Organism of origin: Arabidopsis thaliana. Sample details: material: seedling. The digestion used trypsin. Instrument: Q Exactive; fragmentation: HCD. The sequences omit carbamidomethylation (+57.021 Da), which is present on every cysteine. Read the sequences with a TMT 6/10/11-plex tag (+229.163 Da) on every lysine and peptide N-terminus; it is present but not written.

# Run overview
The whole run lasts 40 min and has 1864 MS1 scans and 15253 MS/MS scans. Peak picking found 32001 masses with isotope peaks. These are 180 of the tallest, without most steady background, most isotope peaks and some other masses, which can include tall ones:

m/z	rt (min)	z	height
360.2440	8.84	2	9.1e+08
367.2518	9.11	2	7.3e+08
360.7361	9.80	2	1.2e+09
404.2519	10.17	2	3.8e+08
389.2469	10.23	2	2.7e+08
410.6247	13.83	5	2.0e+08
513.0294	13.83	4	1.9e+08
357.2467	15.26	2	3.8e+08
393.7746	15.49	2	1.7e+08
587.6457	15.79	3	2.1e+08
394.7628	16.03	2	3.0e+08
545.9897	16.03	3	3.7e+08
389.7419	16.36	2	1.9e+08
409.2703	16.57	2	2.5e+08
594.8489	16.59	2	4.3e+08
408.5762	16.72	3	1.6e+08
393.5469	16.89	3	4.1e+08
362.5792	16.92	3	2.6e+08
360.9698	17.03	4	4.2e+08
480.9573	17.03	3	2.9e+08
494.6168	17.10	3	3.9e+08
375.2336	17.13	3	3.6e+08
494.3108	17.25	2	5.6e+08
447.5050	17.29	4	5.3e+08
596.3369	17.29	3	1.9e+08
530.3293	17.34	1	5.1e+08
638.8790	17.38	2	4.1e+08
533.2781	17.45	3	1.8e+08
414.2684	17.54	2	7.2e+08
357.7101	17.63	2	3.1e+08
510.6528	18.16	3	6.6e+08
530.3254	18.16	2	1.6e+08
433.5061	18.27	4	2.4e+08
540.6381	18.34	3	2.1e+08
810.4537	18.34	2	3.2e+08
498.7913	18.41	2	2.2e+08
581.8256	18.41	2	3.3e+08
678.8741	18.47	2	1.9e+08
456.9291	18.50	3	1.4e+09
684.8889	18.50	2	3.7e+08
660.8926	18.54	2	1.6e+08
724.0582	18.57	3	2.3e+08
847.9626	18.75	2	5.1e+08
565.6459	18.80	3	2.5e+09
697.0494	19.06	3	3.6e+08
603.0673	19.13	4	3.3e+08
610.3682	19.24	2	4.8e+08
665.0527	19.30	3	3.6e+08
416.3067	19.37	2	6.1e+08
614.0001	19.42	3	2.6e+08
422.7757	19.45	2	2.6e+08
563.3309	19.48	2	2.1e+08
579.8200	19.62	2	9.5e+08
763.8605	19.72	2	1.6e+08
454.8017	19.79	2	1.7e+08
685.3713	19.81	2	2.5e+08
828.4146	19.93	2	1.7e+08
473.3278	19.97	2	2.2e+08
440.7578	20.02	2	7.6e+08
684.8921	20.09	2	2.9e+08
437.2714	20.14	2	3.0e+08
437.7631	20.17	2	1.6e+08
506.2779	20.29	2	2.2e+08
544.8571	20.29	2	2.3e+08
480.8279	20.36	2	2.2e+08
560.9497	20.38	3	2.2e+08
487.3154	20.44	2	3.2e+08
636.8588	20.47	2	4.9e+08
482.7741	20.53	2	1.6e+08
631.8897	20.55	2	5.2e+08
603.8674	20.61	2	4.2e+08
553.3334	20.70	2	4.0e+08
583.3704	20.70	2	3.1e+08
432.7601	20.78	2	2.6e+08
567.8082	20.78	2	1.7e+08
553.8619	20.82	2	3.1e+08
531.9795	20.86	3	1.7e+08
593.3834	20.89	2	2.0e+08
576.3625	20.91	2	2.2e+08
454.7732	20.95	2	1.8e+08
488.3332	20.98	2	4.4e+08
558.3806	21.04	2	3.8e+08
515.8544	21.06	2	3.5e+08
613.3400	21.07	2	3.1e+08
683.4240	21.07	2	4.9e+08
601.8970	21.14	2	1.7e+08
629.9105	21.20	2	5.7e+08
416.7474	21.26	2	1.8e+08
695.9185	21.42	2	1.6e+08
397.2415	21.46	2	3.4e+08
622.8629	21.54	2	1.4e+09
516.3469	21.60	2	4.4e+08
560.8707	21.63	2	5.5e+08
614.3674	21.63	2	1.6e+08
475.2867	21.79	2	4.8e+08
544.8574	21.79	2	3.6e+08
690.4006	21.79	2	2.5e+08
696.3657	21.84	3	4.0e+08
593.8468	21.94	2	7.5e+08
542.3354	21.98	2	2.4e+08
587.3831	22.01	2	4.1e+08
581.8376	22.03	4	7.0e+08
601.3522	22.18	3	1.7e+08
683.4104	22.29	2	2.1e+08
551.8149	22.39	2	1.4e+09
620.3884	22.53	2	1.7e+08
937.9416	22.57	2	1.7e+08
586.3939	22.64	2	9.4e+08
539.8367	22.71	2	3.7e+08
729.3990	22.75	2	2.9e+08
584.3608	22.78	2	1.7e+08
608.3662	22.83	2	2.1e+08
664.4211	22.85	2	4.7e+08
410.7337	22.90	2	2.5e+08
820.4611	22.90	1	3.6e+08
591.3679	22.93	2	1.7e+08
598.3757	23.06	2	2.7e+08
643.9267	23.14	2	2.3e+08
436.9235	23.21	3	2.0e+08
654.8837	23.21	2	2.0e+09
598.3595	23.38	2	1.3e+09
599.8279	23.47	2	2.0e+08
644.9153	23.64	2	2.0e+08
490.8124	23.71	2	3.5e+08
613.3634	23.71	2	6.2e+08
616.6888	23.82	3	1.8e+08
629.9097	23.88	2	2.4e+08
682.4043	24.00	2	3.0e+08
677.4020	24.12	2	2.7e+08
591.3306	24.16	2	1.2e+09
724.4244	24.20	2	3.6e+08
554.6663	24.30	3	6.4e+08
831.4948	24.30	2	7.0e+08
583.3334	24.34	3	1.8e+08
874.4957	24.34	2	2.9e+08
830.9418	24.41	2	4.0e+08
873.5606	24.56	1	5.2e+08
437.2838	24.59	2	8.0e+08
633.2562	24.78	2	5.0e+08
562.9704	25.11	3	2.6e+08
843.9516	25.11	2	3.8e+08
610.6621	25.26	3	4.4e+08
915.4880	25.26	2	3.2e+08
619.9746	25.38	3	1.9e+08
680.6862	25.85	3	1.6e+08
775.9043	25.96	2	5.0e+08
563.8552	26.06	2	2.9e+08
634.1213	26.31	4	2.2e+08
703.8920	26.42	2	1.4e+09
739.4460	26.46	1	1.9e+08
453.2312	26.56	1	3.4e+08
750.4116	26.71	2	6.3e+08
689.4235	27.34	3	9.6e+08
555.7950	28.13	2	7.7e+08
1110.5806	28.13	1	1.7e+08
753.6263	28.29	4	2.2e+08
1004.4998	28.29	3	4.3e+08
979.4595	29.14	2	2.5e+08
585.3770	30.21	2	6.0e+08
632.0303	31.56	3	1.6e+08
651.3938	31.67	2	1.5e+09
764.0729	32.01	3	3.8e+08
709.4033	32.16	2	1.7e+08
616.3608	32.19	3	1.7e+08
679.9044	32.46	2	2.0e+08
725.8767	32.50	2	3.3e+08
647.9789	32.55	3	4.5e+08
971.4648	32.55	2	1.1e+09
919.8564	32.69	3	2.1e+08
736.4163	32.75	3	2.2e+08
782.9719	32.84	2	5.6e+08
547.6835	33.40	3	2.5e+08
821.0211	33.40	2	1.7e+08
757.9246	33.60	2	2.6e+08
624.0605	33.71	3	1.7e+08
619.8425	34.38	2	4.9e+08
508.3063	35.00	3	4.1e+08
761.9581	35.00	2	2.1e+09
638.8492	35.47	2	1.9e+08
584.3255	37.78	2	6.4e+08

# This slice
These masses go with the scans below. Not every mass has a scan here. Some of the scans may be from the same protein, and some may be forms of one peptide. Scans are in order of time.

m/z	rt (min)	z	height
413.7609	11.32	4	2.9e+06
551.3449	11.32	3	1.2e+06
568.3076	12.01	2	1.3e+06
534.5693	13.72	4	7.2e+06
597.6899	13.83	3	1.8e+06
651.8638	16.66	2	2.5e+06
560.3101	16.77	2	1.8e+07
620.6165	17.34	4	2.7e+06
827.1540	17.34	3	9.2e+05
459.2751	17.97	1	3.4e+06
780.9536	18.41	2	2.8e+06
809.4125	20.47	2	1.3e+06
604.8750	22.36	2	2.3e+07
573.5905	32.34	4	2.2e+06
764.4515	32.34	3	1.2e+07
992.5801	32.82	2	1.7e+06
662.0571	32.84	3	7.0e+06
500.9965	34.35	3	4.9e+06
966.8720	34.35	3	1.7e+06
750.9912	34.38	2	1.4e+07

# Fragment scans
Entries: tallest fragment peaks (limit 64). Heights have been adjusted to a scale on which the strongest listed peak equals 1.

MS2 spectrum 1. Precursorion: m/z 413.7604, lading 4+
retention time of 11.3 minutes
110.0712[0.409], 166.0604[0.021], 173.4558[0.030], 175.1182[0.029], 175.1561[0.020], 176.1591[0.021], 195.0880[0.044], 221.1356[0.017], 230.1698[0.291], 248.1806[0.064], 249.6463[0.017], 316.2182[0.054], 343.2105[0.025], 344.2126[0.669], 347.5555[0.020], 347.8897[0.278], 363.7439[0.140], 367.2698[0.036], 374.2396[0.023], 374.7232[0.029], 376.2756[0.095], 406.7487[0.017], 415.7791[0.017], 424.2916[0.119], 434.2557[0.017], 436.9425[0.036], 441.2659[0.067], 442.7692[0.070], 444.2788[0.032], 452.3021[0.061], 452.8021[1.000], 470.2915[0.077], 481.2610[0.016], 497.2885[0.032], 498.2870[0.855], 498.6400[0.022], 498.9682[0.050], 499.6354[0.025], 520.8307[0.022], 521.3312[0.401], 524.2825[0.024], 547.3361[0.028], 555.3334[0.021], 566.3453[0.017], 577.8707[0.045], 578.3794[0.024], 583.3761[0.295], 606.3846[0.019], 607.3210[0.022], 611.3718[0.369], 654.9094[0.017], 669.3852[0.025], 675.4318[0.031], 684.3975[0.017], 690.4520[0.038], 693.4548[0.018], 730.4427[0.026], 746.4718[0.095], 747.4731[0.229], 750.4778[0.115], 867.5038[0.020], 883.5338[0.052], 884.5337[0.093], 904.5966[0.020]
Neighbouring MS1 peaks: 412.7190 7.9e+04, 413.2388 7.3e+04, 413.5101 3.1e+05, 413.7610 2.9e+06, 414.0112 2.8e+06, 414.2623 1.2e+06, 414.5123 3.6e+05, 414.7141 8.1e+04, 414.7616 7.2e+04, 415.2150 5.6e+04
Peak labels: y1 (376.2756), y2^2+ (367.2698), y3^2+ (424.2916), y4 (904.5966), y4^2+ (452.8021), y5^2+ (521.3312), y5^3+ (347.8897), y6^2+ (577.8707), y7^2+ (606.3846), y8^2+ (654.9094), y8^3+ (436.9425), b1 (344.2126), b2 (441.2659), b3 (498.2870), b4 (611.3718), y3-17^2+ (415.7791), b3-17 (481.2610), a1 (316.2182), a3 (470.2915), a4 (583.3761), internal HG (195.0880), immonium H (110.0712), tag ion (230.1698)
Candidate: NPGIHGNKK (confidence 0.99)
From: Protein TIC110, chloroplastic (TIC110, Q8LPR9)

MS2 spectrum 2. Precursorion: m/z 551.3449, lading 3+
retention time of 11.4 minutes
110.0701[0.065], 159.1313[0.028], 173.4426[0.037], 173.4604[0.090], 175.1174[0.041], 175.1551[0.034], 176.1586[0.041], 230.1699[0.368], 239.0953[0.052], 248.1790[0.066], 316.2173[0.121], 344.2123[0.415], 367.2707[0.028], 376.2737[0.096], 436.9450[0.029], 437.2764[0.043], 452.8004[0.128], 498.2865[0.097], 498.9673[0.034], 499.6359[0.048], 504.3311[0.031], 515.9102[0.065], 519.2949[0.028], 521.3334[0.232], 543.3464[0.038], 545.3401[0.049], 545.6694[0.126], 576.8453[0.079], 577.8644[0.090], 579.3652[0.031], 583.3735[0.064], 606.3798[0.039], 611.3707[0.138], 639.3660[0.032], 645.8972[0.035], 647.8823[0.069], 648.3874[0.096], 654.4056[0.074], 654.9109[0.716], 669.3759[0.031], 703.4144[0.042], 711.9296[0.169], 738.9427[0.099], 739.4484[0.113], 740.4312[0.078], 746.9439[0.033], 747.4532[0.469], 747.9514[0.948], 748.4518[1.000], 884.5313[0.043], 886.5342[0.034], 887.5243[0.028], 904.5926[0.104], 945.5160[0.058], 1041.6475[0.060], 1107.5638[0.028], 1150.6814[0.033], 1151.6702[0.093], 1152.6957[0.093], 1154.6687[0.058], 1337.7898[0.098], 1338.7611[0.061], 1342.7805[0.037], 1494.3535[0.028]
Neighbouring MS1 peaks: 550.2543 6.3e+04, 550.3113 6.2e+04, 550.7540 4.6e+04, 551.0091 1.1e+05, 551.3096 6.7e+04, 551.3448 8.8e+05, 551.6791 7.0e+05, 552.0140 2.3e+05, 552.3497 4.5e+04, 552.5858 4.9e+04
Same neutral mass as scan 1, in a different charge state and at about the same time. Recurring here: scan 1's y2^2+, y4, y4^2+, y5^2+, y6^2+, y7^2+, y8^2+ and y8^3+.
Peak labels: y1 (376.2737), y2^2+ (367.2707), y4 (904.5926), y4^2+ (452.8004), y5 (1041.6475), y5^2+ (521.3334), y6^2+ (577.8644), y7^2+ (606.3798), y8^2+ (654.9109), y8^3+ (436.9450), b1 (344.2123), b3 (498.2865), b4 (611.3707), a1 (316.2173), a4 (583.3735), precursor-18^3+ (545.3401), precursor-17^3+ (545.6694), immonium H (110.0701), tag ion (230.1699), y8^3+ iso1 (437.2764)
Candidate: NPGIHGNKK (confidence 0.99)
From: Protein TIC110, chloroplastic (TIC110, Q8LPR9)

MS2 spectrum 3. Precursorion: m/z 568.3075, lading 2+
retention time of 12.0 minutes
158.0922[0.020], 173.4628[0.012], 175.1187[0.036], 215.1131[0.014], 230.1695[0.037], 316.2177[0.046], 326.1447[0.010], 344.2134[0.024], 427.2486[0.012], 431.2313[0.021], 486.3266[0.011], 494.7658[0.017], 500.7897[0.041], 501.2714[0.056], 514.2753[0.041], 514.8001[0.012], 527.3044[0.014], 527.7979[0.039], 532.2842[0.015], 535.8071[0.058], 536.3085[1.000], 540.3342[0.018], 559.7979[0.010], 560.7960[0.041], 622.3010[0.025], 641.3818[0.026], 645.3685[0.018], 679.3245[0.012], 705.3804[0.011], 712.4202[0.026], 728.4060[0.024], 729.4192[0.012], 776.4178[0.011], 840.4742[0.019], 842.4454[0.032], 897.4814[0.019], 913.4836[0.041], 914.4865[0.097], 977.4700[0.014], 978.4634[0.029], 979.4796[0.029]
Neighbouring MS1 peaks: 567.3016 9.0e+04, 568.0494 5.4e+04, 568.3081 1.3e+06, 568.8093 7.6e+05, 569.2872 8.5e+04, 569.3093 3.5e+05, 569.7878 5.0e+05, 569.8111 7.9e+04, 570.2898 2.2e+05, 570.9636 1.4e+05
Peak labels: y1 (175.1187), y5 (532.2842), y6 (645.3685), b1 (344.2134), b4 (705.3804), b5 (776.4178), y1-17 (158.0922), y2-17 (215.1131), y5-18 (514.2753), y7-64 (728.4060), b2-64 (427.2486), b3-64 (540.3342), b4-64 (641.3818), b5-64 (712.4202), b6-64 (840.4742), a1 (316.2177), precursor-64^2+ (536.3085), precursor-17^2+ (559.7979), tag ion (230.1695)
Candidate: NM[+15.9949]LTAQGR (confidence 0.45) / NM[+15.9949]ITAQGR (confidence 0.45)
Leucine and isoleucine cannot be told apart here.
From: Probable pectinesterase/pectinesterase inhibitor 36 (PME36, Q84R10) (or a close relative)

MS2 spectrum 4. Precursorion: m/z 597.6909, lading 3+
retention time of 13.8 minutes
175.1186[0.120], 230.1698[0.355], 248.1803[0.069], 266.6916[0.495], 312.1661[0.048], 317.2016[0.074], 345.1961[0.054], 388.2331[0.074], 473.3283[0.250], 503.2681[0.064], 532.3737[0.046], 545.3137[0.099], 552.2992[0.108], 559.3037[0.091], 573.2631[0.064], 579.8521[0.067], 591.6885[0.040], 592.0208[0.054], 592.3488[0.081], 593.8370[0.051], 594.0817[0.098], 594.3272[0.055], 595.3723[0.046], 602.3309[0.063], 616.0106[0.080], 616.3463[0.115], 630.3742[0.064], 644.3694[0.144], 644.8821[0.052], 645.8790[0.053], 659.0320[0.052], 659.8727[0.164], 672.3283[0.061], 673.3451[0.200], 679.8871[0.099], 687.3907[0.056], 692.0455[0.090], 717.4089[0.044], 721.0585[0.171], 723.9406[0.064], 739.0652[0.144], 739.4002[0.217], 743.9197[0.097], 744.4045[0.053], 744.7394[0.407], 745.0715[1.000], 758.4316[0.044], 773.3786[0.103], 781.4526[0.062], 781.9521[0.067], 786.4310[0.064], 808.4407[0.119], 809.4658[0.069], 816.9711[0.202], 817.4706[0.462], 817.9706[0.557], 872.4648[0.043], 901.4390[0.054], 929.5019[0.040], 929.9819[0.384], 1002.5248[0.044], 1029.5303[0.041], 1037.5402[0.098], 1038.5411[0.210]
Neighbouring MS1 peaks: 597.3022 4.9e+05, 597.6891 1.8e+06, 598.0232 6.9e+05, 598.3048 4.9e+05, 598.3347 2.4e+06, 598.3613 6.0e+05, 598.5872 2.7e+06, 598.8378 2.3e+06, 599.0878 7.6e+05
Peak labels: y2 (473.3283), y7^2+ (595.3723), y10^2+ (723.9406), b1 (345.1961), b3 (503.2681), b4 (602.3309), b9^2+ (659.8727), a1 (317.2016), precursor-18^3+ (591.6885), precursor-17^3+ (592.0208), tag ion (230.1698)
Candidate: DSAVSSNAKPK (confidence 0.90)
From: Calcyclin-binding protein (At1g30070, F4I4Q9)

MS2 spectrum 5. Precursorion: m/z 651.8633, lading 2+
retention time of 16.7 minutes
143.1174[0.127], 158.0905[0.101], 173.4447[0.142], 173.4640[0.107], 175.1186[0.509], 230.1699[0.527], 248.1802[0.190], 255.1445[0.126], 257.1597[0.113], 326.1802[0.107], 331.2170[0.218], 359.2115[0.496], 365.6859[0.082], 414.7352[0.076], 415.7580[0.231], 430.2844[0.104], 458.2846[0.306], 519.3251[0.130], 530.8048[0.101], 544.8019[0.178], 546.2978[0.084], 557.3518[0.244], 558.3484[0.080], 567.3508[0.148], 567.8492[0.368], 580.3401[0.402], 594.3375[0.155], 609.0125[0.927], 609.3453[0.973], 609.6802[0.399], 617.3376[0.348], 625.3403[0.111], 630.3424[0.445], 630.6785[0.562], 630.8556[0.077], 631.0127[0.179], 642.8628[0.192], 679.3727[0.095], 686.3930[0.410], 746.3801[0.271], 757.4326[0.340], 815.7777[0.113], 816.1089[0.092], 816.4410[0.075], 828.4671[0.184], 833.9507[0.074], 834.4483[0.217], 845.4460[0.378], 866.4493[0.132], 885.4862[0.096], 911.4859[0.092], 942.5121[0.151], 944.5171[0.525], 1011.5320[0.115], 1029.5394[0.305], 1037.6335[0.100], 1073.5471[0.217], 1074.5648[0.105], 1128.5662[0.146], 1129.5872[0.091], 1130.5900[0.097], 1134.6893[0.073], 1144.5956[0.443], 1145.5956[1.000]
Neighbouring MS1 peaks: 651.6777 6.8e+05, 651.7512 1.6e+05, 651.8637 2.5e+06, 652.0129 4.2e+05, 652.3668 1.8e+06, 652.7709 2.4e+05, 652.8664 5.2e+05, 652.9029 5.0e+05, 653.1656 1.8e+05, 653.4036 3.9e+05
Peak labels: y1 (175.1186), y6 (546.2978), y7 (617.3376), y8 (746.3801), y9 (845.4460), y10 (944.5171), b1 (359.2115), b2 (458.2846), b3 (557.3518), b4 (686.3930), b5 (757.4326), b6 (828.4671), b7 (885.4862), b8 (942.5121), b9 (1029.5394), y1-17 (158.0905), y2-17 (257.1597), b9-18 (1011.5320), a1 (331.2170), a2 (430.2844), precursor-18^2+ (642.8628), tag ion (230.1699)
Candidate: EVVEAAGGSVR (confidence 0.99)
From: Ribosomal protein L18e/L15 superfamily protein (MUB3.19, Q9FLF3)

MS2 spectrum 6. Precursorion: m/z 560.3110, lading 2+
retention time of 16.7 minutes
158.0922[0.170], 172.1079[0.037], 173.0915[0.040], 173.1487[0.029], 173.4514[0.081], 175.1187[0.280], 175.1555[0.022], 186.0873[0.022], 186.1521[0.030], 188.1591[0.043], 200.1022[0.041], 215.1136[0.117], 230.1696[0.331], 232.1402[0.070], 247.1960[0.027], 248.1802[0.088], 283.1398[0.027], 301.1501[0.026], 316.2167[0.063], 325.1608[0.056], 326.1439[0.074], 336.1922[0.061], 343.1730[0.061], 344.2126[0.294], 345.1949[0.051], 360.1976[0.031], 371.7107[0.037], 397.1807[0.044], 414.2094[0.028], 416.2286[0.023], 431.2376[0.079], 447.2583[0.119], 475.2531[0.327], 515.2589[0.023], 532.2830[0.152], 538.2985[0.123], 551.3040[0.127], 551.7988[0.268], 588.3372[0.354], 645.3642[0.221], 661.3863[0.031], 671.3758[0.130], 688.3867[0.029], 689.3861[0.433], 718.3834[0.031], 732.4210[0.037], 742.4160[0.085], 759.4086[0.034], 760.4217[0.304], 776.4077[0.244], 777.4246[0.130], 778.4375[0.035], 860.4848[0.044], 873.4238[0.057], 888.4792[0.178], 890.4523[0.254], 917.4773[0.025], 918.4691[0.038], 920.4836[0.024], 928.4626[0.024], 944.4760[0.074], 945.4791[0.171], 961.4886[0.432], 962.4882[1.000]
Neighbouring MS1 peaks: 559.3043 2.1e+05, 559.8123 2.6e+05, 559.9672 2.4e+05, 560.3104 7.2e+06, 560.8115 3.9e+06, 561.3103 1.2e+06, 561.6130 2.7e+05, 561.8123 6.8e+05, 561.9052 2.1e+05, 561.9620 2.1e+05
Peak labels: y1 (175.1187), y2 (232.1402), y3 (360.1976), y4 (431.2376), y5 (532.2830), y6 (645.3642), y7 (776.4077), b1 (344.2126), b2 (475.2531), b3 (588.3372), b4 (689.3861), b5 (760.4217), b6 (888.4792), y1-17 (158.0922), y2-17 (215.1136), y3-17 (343.1730), y4-17 (414.2094), y5-17 (515.2589), b4-18 (671.3758), b5-18 (742.4160), a1 (316.2167), a2 (447.2583), a4 (661.3863), a6 (860.4848), precursor-18^2+ (551.3040), precursor-17^2+ (551.7988), internal AQ-28 (172.1079), internal TA (173.0915), internal QG (186.0873), internal AQ (200.1022), internal TAQ-18 (283.1398), internal TAQ (301.1501), tag ion (230.1696)
Candidate: NMLTAQGR (confidence 0.50) / NMITAQGR (confidence 0.50)
Leucine and isoleucine cannot be told apart here.
From: Probable pectinesterase/pectinesterase inhibitor 36 (PME36, Q84R10) (or a close relative)

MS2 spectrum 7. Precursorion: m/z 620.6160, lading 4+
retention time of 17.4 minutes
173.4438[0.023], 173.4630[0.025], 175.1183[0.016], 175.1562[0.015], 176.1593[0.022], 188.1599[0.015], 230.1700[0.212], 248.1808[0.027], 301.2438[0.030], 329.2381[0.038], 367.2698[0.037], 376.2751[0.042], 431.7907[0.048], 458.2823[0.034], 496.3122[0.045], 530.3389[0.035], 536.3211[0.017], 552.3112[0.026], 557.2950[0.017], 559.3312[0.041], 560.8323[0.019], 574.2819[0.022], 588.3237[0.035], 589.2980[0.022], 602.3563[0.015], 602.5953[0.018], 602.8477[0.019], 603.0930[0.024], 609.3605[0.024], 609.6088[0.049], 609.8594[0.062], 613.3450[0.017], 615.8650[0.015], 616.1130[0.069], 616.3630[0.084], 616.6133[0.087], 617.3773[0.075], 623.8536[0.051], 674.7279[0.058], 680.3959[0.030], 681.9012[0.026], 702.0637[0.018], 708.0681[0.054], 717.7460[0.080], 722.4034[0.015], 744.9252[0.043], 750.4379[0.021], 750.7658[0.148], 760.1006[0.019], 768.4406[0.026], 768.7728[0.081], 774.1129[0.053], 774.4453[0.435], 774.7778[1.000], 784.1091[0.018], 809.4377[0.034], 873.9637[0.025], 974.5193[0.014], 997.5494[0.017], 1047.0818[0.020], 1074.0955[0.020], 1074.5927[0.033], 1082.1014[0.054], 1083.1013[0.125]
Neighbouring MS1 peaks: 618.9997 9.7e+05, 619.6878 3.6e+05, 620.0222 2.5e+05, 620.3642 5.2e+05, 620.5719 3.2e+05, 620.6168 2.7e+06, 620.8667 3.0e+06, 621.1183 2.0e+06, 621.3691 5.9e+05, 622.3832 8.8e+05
Peak labels: y1 (376.2751), y2^2+ (367.2698), y3^2+ (431.7907), y4^2+ (496.3122), y5^2+ (560.8323), y6^2+ (617.3773), y7^2+ (681.9012), y11^3+ (674.7279), y12^3+ (717.7460), b1 (329.2381), b2 (458.2823), b3 (559.3312), b7^2+ (623.8536), b8^2+ (680.3959), b9^2+ (744.9252), b10^2+ (809.4377), b11^2+ (873.9637), b12^3+ (702.0637), y5-17^2+ (552.3112), a1 (301.2438), precursor-18^4+ (616.1130), precursor-17^4+ (616.3630), tag ion (230.1700), precursor-17^4+ iso1 (616.6133)
Candidate: VETSNKELEEEKK (confidence 0.99)
From: MAR-binding filament-like protein 1 (MFP1, Q9LW85)

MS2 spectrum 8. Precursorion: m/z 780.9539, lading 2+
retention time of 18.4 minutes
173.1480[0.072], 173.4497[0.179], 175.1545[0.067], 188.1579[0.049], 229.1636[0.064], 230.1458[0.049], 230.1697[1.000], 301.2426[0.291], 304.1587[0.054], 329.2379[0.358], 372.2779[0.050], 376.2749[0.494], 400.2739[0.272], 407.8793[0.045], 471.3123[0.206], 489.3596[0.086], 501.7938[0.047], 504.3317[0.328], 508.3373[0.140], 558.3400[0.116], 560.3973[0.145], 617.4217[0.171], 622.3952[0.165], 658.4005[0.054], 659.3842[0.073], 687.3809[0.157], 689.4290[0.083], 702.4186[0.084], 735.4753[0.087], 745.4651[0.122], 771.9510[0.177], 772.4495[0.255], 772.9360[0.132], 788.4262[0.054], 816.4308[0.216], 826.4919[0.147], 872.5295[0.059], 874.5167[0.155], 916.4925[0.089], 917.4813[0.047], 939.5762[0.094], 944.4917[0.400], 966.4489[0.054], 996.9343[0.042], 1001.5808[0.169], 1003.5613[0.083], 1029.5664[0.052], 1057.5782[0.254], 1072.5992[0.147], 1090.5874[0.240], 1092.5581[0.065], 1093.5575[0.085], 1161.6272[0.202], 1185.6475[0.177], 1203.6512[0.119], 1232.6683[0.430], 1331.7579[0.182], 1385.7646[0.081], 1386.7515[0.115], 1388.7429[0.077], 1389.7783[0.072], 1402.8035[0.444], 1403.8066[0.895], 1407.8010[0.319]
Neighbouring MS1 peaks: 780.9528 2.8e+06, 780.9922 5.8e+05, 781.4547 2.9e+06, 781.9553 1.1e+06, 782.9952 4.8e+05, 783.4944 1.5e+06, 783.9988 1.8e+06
Peak labels: y1 (376.2749), y2 (504.3317), y3 (617.4217), y4 (745.4651), y5 (874.5167), y6 (1003.5613), y7 (1090.5874), y8 (1161.6272), y9 (1232.6683), b1 (329.2379), b2 (400.2739), b3 (471.3123), b4 (558.3400), b5 (687.3809), b6 (816.4308), b7 (944.4917), b8 (1057.5782), b9 (1185.6475), y7-18 (1072.5992), a1 (301.2426), a2 (372.2779), a7 (916.4925), precursor-18^2+ (771.9510), precursor-17^2+ (772.4495), tag ion (230.1697)
Candidate: VAASEEQIQK (confidence 0.99)
From: Rhomboid-like protein 15 (RBL15, Q8LB17)

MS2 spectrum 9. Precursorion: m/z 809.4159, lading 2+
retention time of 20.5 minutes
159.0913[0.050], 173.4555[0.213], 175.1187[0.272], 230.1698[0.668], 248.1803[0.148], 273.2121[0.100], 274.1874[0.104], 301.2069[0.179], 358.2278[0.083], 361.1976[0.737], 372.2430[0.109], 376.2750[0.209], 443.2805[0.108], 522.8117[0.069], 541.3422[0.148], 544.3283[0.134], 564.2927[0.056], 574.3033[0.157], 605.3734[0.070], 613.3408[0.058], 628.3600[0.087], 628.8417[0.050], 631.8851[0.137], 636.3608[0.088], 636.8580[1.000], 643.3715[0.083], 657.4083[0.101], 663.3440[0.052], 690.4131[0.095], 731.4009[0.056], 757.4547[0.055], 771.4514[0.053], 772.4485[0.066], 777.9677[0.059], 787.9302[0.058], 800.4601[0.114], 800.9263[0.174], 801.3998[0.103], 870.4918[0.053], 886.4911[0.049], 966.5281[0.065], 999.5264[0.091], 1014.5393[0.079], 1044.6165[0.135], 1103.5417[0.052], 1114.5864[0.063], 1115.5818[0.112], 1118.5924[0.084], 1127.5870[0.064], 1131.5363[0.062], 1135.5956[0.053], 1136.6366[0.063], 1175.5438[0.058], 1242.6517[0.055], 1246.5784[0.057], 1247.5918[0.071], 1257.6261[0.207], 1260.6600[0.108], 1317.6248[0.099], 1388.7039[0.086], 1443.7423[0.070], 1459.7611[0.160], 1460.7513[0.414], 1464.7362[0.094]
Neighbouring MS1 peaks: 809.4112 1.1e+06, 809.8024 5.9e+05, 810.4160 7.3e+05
Peak labels: y1 (175.1187), y2 (361.1976), y9 (1175.5438), y10 (1246.5784), y11 (1317.6248), b1 (301.2069), b2 (372.2430), b3 (443.2805), b4 (544.3283), b5 (657.4083), b6 (771.4514), b8 (1014.5393), b10 (1257.6261), a1 (273.2121), immonium W (159.0913), tag ion (230.1698), y10 iso1 (1247.5918)
Candidate: AAATLNNEQDWR (confidence 0.99)
From: La-related protein 6A (LARP6A, Q94A38)

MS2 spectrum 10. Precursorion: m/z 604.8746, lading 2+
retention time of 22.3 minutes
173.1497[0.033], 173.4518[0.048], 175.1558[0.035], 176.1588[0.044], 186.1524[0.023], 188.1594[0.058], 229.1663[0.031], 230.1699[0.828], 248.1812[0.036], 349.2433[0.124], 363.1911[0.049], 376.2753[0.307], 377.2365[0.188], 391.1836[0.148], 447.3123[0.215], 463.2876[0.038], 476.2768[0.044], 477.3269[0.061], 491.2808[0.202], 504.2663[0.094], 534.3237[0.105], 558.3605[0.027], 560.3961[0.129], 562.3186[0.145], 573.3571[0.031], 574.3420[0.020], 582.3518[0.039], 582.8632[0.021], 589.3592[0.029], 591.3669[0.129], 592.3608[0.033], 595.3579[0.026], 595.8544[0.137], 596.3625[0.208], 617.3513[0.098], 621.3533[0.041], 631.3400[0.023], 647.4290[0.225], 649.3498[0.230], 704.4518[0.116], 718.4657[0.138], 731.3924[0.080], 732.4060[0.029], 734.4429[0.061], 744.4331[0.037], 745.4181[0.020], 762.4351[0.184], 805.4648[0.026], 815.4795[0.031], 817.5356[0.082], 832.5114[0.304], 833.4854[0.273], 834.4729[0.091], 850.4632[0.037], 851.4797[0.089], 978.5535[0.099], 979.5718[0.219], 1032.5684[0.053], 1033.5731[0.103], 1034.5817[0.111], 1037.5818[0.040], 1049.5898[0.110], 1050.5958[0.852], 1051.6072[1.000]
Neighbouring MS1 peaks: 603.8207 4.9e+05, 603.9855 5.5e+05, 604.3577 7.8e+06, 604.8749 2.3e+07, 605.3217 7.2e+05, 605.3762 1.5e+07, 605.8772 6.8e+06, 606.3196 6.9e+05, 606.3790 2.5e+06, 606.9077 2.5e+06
Peak labels: y1 (376.2753), y2 (447.3123), y3 (560.3961), y4 (647.4290), y5 (718.4657), y6 (832.5114), b1 (377.2365), b2 (491.2808), b3 (562.3186), b4 (649.3498), b5 (762.4351), y6-17 (815.4795), b4-18 (631.3400), a1 (349.2433), a2 (463.2876), a3 (534.3237), a4 (621.3533), a5 (734.4429), precursor-17^2+ (596.3625), tag ion (230.1699)
Candidate: FNASLAK (confidence 0.99)
From: MAR-binding filament-like protein 1 (MFP1, Q9LW85)

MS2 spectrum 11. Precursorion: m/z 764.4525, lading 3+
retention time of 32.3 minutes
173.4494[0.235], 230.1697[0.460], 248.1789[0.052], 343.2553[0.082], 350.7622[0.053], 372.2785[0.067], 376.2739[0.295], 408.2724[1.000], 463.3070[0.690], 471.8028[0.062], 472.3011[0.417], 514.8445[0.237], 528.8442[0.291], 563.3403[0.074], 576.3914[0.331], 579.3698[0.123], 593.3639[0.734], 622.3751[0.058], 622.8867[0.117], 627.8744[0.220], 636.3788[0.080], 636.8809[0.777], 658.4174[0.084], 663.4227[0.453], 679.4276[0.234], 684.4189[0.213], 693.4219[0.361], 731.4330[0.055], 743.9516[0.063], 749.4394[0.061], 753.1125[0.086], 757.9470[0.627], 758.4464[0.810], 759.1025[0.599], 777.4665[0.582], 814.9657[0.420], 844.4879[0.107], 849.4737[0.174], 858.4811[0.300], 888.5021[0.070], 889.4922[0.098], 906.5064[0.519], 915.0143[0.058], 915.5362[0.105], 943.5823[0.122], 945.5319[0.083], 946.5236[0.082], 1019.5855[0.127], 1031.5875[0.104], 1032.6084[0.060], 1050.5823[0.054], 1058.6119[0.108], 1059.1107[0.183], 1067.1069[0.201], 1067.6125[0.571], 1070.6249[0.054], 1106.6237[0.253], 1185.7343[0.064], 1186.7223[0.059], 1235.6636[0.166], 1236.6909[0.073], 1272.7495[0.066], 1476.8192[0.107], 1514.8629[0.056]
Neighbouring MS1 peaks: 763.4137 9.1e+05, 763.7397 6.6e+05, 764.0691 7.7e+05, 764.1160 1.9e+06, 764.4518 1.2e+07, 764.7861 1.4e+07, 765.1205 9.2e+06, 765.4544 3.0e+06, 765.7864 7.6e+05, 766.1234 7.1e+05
Peak labels: y1 (376.2739), y2 (463.3070), y3 (576.3914), y4 (663.4227), y5 (777.4665), y6 (906.5064), y7 (1019.5855), y8 (1106.6237), y9 (1235.6636), y11 (1476.8192), b1 (343.2553), b2^2+ (350.7622), b3^2+ (408.2724), b4^2+ (472.3011), b5^2+ (528.8442), b6^2+ (593.3639), b7 (1272.7495), b7^2+ (636.8809), b8^2+ (693.4219), b9^2+ (757.9470), b10^2+ (814.9657), b11^2+ (858.4811), b12^2+ (915.0143), y6-18 (888.5021), b7-18^2+ (627.8744), b8-18^2+ (684.4189), b11-18^2+ (849.4737), precursor-18^3+ (758.4464), tag ion (230.1697)
Candidate: LKDQIESLENSLSK (confidence 0.99)
From: MAR-binding filament-like protein 1 (MFP1, Q9LW85)

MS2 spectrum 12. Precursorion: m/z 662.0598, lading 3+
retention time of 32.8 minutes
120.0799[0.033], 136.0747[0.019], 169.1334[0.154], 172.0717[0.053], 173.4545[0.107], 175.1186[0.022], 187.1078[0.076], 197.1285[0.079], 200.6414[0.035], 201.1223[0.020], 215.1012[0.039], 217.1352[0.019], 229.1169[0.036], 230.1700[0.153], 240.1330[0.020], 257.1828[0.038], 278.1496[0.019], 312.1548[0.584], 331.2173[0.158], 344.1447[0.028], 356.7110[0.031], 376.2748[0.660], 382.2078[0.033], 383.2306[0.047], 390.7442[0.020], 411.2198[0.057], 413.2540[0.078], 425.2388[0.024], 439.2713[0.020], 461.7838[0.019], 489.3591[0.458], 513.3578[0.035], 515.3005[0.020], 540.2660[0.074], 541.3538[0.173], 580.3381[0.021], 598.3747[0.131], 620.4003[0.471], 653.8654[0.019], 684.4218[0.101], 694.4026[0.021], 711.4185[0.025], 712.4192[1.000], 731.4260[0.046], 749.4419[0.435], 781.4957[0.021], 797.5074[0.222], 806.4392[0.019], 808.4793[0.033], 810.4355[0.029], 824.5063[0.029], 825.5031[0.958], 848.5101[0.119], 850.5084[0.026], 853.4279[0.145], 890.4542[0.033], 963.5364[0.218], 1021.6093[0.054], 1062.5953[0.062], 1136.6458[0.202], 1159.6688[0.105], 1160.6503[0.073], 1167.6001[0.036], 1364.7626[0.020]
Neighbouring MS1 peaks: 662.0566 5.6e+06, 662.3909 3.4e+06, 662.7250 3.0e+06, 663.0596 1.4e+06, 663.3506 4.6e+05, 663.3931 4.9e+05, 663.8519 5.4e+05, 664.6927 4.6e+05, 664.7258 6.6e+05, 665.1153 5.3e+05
Peak labels: y1 (376.2748), y2 (489.3591), y3 (620.4003), y4 (749.4419), y5 (848.5101), y6 (963.5364), y7 (1062.5953), y8^2+ (580.3381), b1 (331.2173), b3 (541.3538), b4 (598.3747), b5 (712.4192), b6 (825.5031), b9 (1136.6458), b11 (1364.7626), y4-18 (731.4260), b5-18 (694.4026), b6-17 (808.4793), a3 (513.3578), a5 (684.4218), a6 (797.5074), internal PV-28 (169.1334), internal GN (172.0717), internal VD-28 (187.1078), internal PV (197.1285), internal VE-28 (201.1223), internal VD (215.1012), internal VE (229.1169), internal PVD (312.1548), internal DVE (344.1447), internal PIGN (382.2078), internal PVDV (411.2198), internal LPVD (425.2388), internal PVDVE (540.2660), tag ion (230.1700)
Candidate: TPIGNLPVDVEMIK (confidence 0.90)
From: AmmeMemoRadiSam system protein B (At2g25280, Q9SIR5)

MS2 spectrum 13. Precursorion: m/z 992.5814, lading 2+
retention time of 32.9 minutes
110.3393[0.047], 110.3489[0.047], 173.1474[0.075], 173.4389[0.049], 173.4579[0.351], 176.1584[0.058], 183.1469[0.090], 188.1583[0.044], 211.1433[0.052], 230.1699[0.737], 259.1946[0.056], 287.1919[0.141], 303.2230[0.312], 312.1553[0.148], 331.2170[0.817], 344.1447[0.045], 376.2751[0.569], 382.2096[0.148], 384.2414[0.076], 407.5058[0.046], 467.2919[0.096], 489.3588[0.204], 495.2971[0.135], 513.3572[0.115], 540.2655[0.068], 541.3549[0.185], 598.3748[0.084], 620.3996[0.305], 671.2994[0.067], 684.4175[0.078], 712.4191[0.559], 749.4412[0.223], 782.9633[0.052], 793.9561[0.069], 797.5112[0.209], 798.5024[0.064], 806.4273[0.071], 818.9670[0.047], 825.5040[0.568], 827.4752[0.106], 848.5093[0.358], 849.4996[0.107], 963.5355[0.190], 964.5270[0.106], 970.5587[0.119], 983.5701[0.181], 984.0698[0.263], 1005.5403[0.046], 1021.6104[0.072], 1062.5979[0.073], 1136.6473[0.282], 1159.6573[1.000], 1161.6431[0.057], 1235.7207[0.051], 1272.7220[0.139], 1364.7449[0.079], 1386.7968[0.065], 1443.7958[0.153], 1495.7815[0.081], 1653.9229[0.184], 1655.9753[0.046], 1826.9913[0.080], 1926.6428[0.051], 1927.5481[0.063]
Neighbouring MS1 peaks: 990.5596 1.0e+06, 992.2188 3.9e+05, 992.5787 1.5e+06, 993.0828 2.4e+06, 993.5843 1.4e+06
Same neutral mass as scan 12, in a different charge state and at about the same time. The peaks in common include that scan's b11, y1, y2, y3, y4, y5, y6 and y7.
Peak labels: y1 (376.2751), y2 (489.3588), y3 (620.3996), y4 (749.4412), y5 (848.5093), y6 (963.5355), y7 (1062.5979), y8 (1159.6573), y9 (1272.7220), y10 (1386.7968), y11 (1443.7958), y13 (1653.9229), y13^2+ (827.4752), b1 (331.2170), b3 (541.3549), b4 (598.3748), b5 (712.4191), b6 (825.5040), b8 (1021.6104), b9 (1136.6473), b10 (1235.7207), b11 (1364.7449), b12 (1495.7815), y13-17^2+ (818.9670), a1 (303.2230), a3 (513.3572), a6 (797.5112), precursor-18^2+ (983.5701), precursor-17^2+ (984.0698), internal PI-28 (183.1469), internal PI (211.1433), internal PVD (312.1553), internal DVE (344.1447), internal PIGN (382.2096), internal PVDVE (540.2655), tag ion (230.1699)
Candidate: TPIGNLPVDVEMIK (confidence 0.99)
From: AmmeMemoRadiSam system protein B (At2g25280, Q9SIR5)

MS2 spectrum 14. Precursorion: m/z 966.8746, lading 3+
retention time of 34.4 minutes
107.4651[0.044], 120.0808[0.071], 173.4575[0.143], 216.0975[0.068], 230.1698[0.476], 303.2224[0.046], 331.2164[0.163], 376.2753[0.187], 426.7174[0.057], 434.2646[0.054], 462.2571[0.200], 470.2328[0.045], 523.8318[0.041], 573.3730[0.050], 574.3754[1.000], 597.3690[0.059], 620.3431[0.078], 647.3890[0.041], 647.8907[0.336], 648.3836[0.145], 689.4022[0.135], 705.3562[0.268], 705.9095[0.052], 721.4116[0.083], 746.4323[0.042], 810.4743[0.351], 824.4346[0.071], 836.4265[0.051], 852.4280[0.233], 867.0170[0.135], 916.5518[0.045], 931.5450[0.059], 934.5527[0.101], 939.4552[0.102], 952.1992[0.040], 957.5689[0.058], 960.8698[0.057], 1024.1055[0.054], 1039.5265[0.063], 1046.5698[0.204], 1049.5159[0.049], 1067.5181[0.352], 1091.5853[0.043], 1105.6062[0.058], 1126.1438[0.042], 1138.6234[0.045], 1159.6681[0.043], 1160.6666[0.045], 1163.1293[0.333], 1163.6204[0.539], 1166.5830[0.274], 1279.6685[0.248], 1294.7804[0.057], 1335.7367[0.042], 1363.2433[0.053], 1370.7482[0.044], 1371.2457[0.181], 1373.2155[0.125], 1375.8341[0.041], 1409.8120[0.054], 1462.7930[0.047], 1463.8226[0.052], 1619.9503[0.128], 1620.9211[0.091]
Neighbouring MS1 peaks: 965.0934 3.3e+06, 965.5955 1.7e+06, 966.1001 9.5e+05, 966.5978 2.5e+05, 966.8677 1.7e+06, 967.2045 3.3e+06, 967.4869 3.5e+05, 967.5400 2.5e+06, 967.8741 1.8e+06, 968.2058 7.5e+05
Peak labels: y1 (376.2753), y3 (574.3754), y4 (689.4022), y5^2+ (523.8318), y6^2+ (597.3690), y7 (1294.7804), y7^2+ (647.8907), y8 (1409.8120), y10 (1619.9503), y10^2+ (810.4743), y11^2+ (867.0170), y12^2+ (916.5518), y14^2+ (1024.1055), y16^2+ (1126.1438), b1 (331.2164), b2 (462.2571), b4 (705.3562), b5 (852.4280), b6 (939.4552), b7 (1067.5181), b8 (1166.5830), b9 (1279.6685), b15^2+ (1105.6062), b16^2+ (1163.1293), b7-18 (1049.5159), a1 (303.2224), a2 (434.2646), a3 (620.3431), a5 (824.4346), a7 (1039.5265), precursor-18^3+ (960.8698), internal SQ (216.0975), internal DTFK (721.4116), internal PIDTFK (931.5450), immonium F (120.0808), tag ion (230.1698)
Candidate: TMWGFSQVLPIDTFKDPTK (confidence 0.99)
From: MATH domain-containing protein (At3g20370, A0A384KW99)

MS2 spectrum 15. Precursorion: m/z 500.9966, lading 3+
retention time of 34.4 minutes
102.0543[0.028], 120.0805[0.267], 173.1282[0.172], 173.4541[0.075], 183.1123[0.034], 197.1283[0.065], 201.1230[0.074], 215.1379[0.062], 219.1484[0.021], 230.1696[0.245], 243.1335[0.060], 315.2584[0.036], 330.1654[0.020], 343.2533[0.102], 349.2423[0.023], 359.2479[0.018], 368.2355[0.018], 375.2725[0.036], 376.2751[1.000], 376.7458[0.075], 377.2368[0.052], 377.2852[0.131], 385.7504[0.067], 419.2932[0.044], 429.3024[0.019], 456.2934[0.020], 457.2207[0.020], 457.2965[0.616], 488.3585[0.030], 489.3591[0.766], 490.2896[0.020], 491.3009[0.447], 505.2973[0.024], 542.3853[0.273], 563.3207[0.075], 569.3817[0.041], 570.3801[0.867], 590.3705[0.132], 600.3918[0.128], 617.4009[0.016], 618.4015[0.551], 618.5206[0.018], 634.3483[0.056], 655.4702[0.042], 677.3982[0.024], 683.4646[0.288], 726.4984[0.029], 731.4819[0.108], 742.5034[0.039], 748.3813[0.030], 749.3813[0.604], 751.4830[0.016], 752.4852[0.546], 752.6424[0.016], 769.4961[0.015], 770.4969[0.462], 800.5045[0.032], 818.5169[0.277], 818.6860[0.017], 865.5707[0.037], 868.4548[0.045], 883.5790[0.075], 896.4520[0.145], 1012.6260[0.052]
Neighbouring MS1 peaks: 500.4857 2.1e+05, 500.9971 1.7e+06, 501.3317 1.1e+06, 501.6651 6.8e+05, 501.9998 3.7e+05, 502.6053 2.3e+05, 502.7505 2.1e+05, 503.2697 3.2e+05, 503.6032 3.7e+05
Peak labels: y1 (376.2751), y2 (489.3591), y3 (618.4015), y4 (731.4819), y5 (818.5169), b1 (343.2533), b2 (457.2965), b3 (570.3801), b4 (683.4646), b5 (770.4969), b6 (883.5790), b7 (1012.6260), y1-17 (359.2479), y3-18 (600.3918), y5-18 (800.5045), b5-18 (752.4852), b6-18 (865.5707), a1 (315.2584), a2 (429.3024), a3 (542.3853), a4 (655.4702), a5 (742.5034), internal LS-28 (173.1282), internal LS-18 (183.1123), internal LS (201.1230), internal LE-28 (215.1379), internal LE (243.1335), internal SLE (330.1654), immonium E (102.0543), tag ion (230.1696)
Candidate: INLLSLELK (confidence 0.99)
From: MAR-binding filament-like protein 1 (MFP1, Q9LW85)

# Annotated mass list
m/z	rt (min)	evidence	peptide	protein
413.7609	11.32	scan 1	NPGIHGNKK	TIC110
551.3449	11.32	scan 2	NPGIHGNKK	TIC110
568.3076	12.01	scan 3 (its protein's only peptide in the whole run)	NM[+15.9949]LTAQGR (I or L uncertain)	PME36 (or a close relative) (rests on one peptide)
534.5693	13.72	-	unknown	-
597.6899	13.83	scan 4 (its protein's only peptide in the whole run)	DSAVSSNAKPK	Calcyclin-binding protein (F4I4Q9) (rests on one peptide)
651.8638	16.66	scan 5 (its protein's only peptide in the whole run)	EVVEAAGGSVR	MUB3.19 (rests on one peptide)
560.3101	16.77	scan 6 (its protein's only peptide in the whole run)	NMLTAQGR (I or L uncertain)	PME36 (or a close relative) (rests on one peptide)
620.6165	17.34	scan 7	VETSNKELEEEKK	MFP1
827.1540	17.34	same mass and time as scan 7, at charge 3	VETSNKELEEEKK	MFP1
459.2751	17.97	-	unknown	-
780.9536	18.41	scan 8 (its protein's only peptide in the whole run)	VAASEEQIQK	RBL15 (rests on one peptide)
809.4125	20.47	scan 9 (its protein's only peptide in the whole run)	AAATLNNEQDWR	LARP6A (rests on one peptide)
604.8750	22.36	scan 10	FNASLAK	MFP1
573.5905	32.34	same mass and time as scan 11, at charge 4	LKDQIESLENSLSK	MFP1
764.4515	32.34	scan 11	LKDQIESLENSLSK	MFP1
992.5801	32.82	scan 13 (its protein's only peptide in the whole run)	TPIGNLPVDVEMIK	AmmeMemoRadiSam system protein B (Q9SIR5) (rests on one peptide)
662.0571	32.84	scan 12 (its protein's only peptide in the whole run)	TPIGNLPVDVEMIK	AmmeMemoRadiSam system protein B (Q9SIR5) (rests on one peptide)
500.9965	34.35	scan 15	INLLSLELK	MFP1
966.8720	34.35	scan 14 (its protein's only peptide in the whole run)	TMWGFSQVLPIDTFKDPTK	MATH domain-containing protein (A0A384KW99) (rests on one peptide)
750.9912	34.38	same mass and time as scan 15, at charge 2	INLLSLELK	MFP1

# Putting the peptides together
- Scans 7, 10, 11 and 15: 4 peptides of MAR-binding filament-like protein 1 (MFP1, Q9LW85). These scans cover residues 232-245, 271-279, 288-294 and 552-564 of its 726 residues.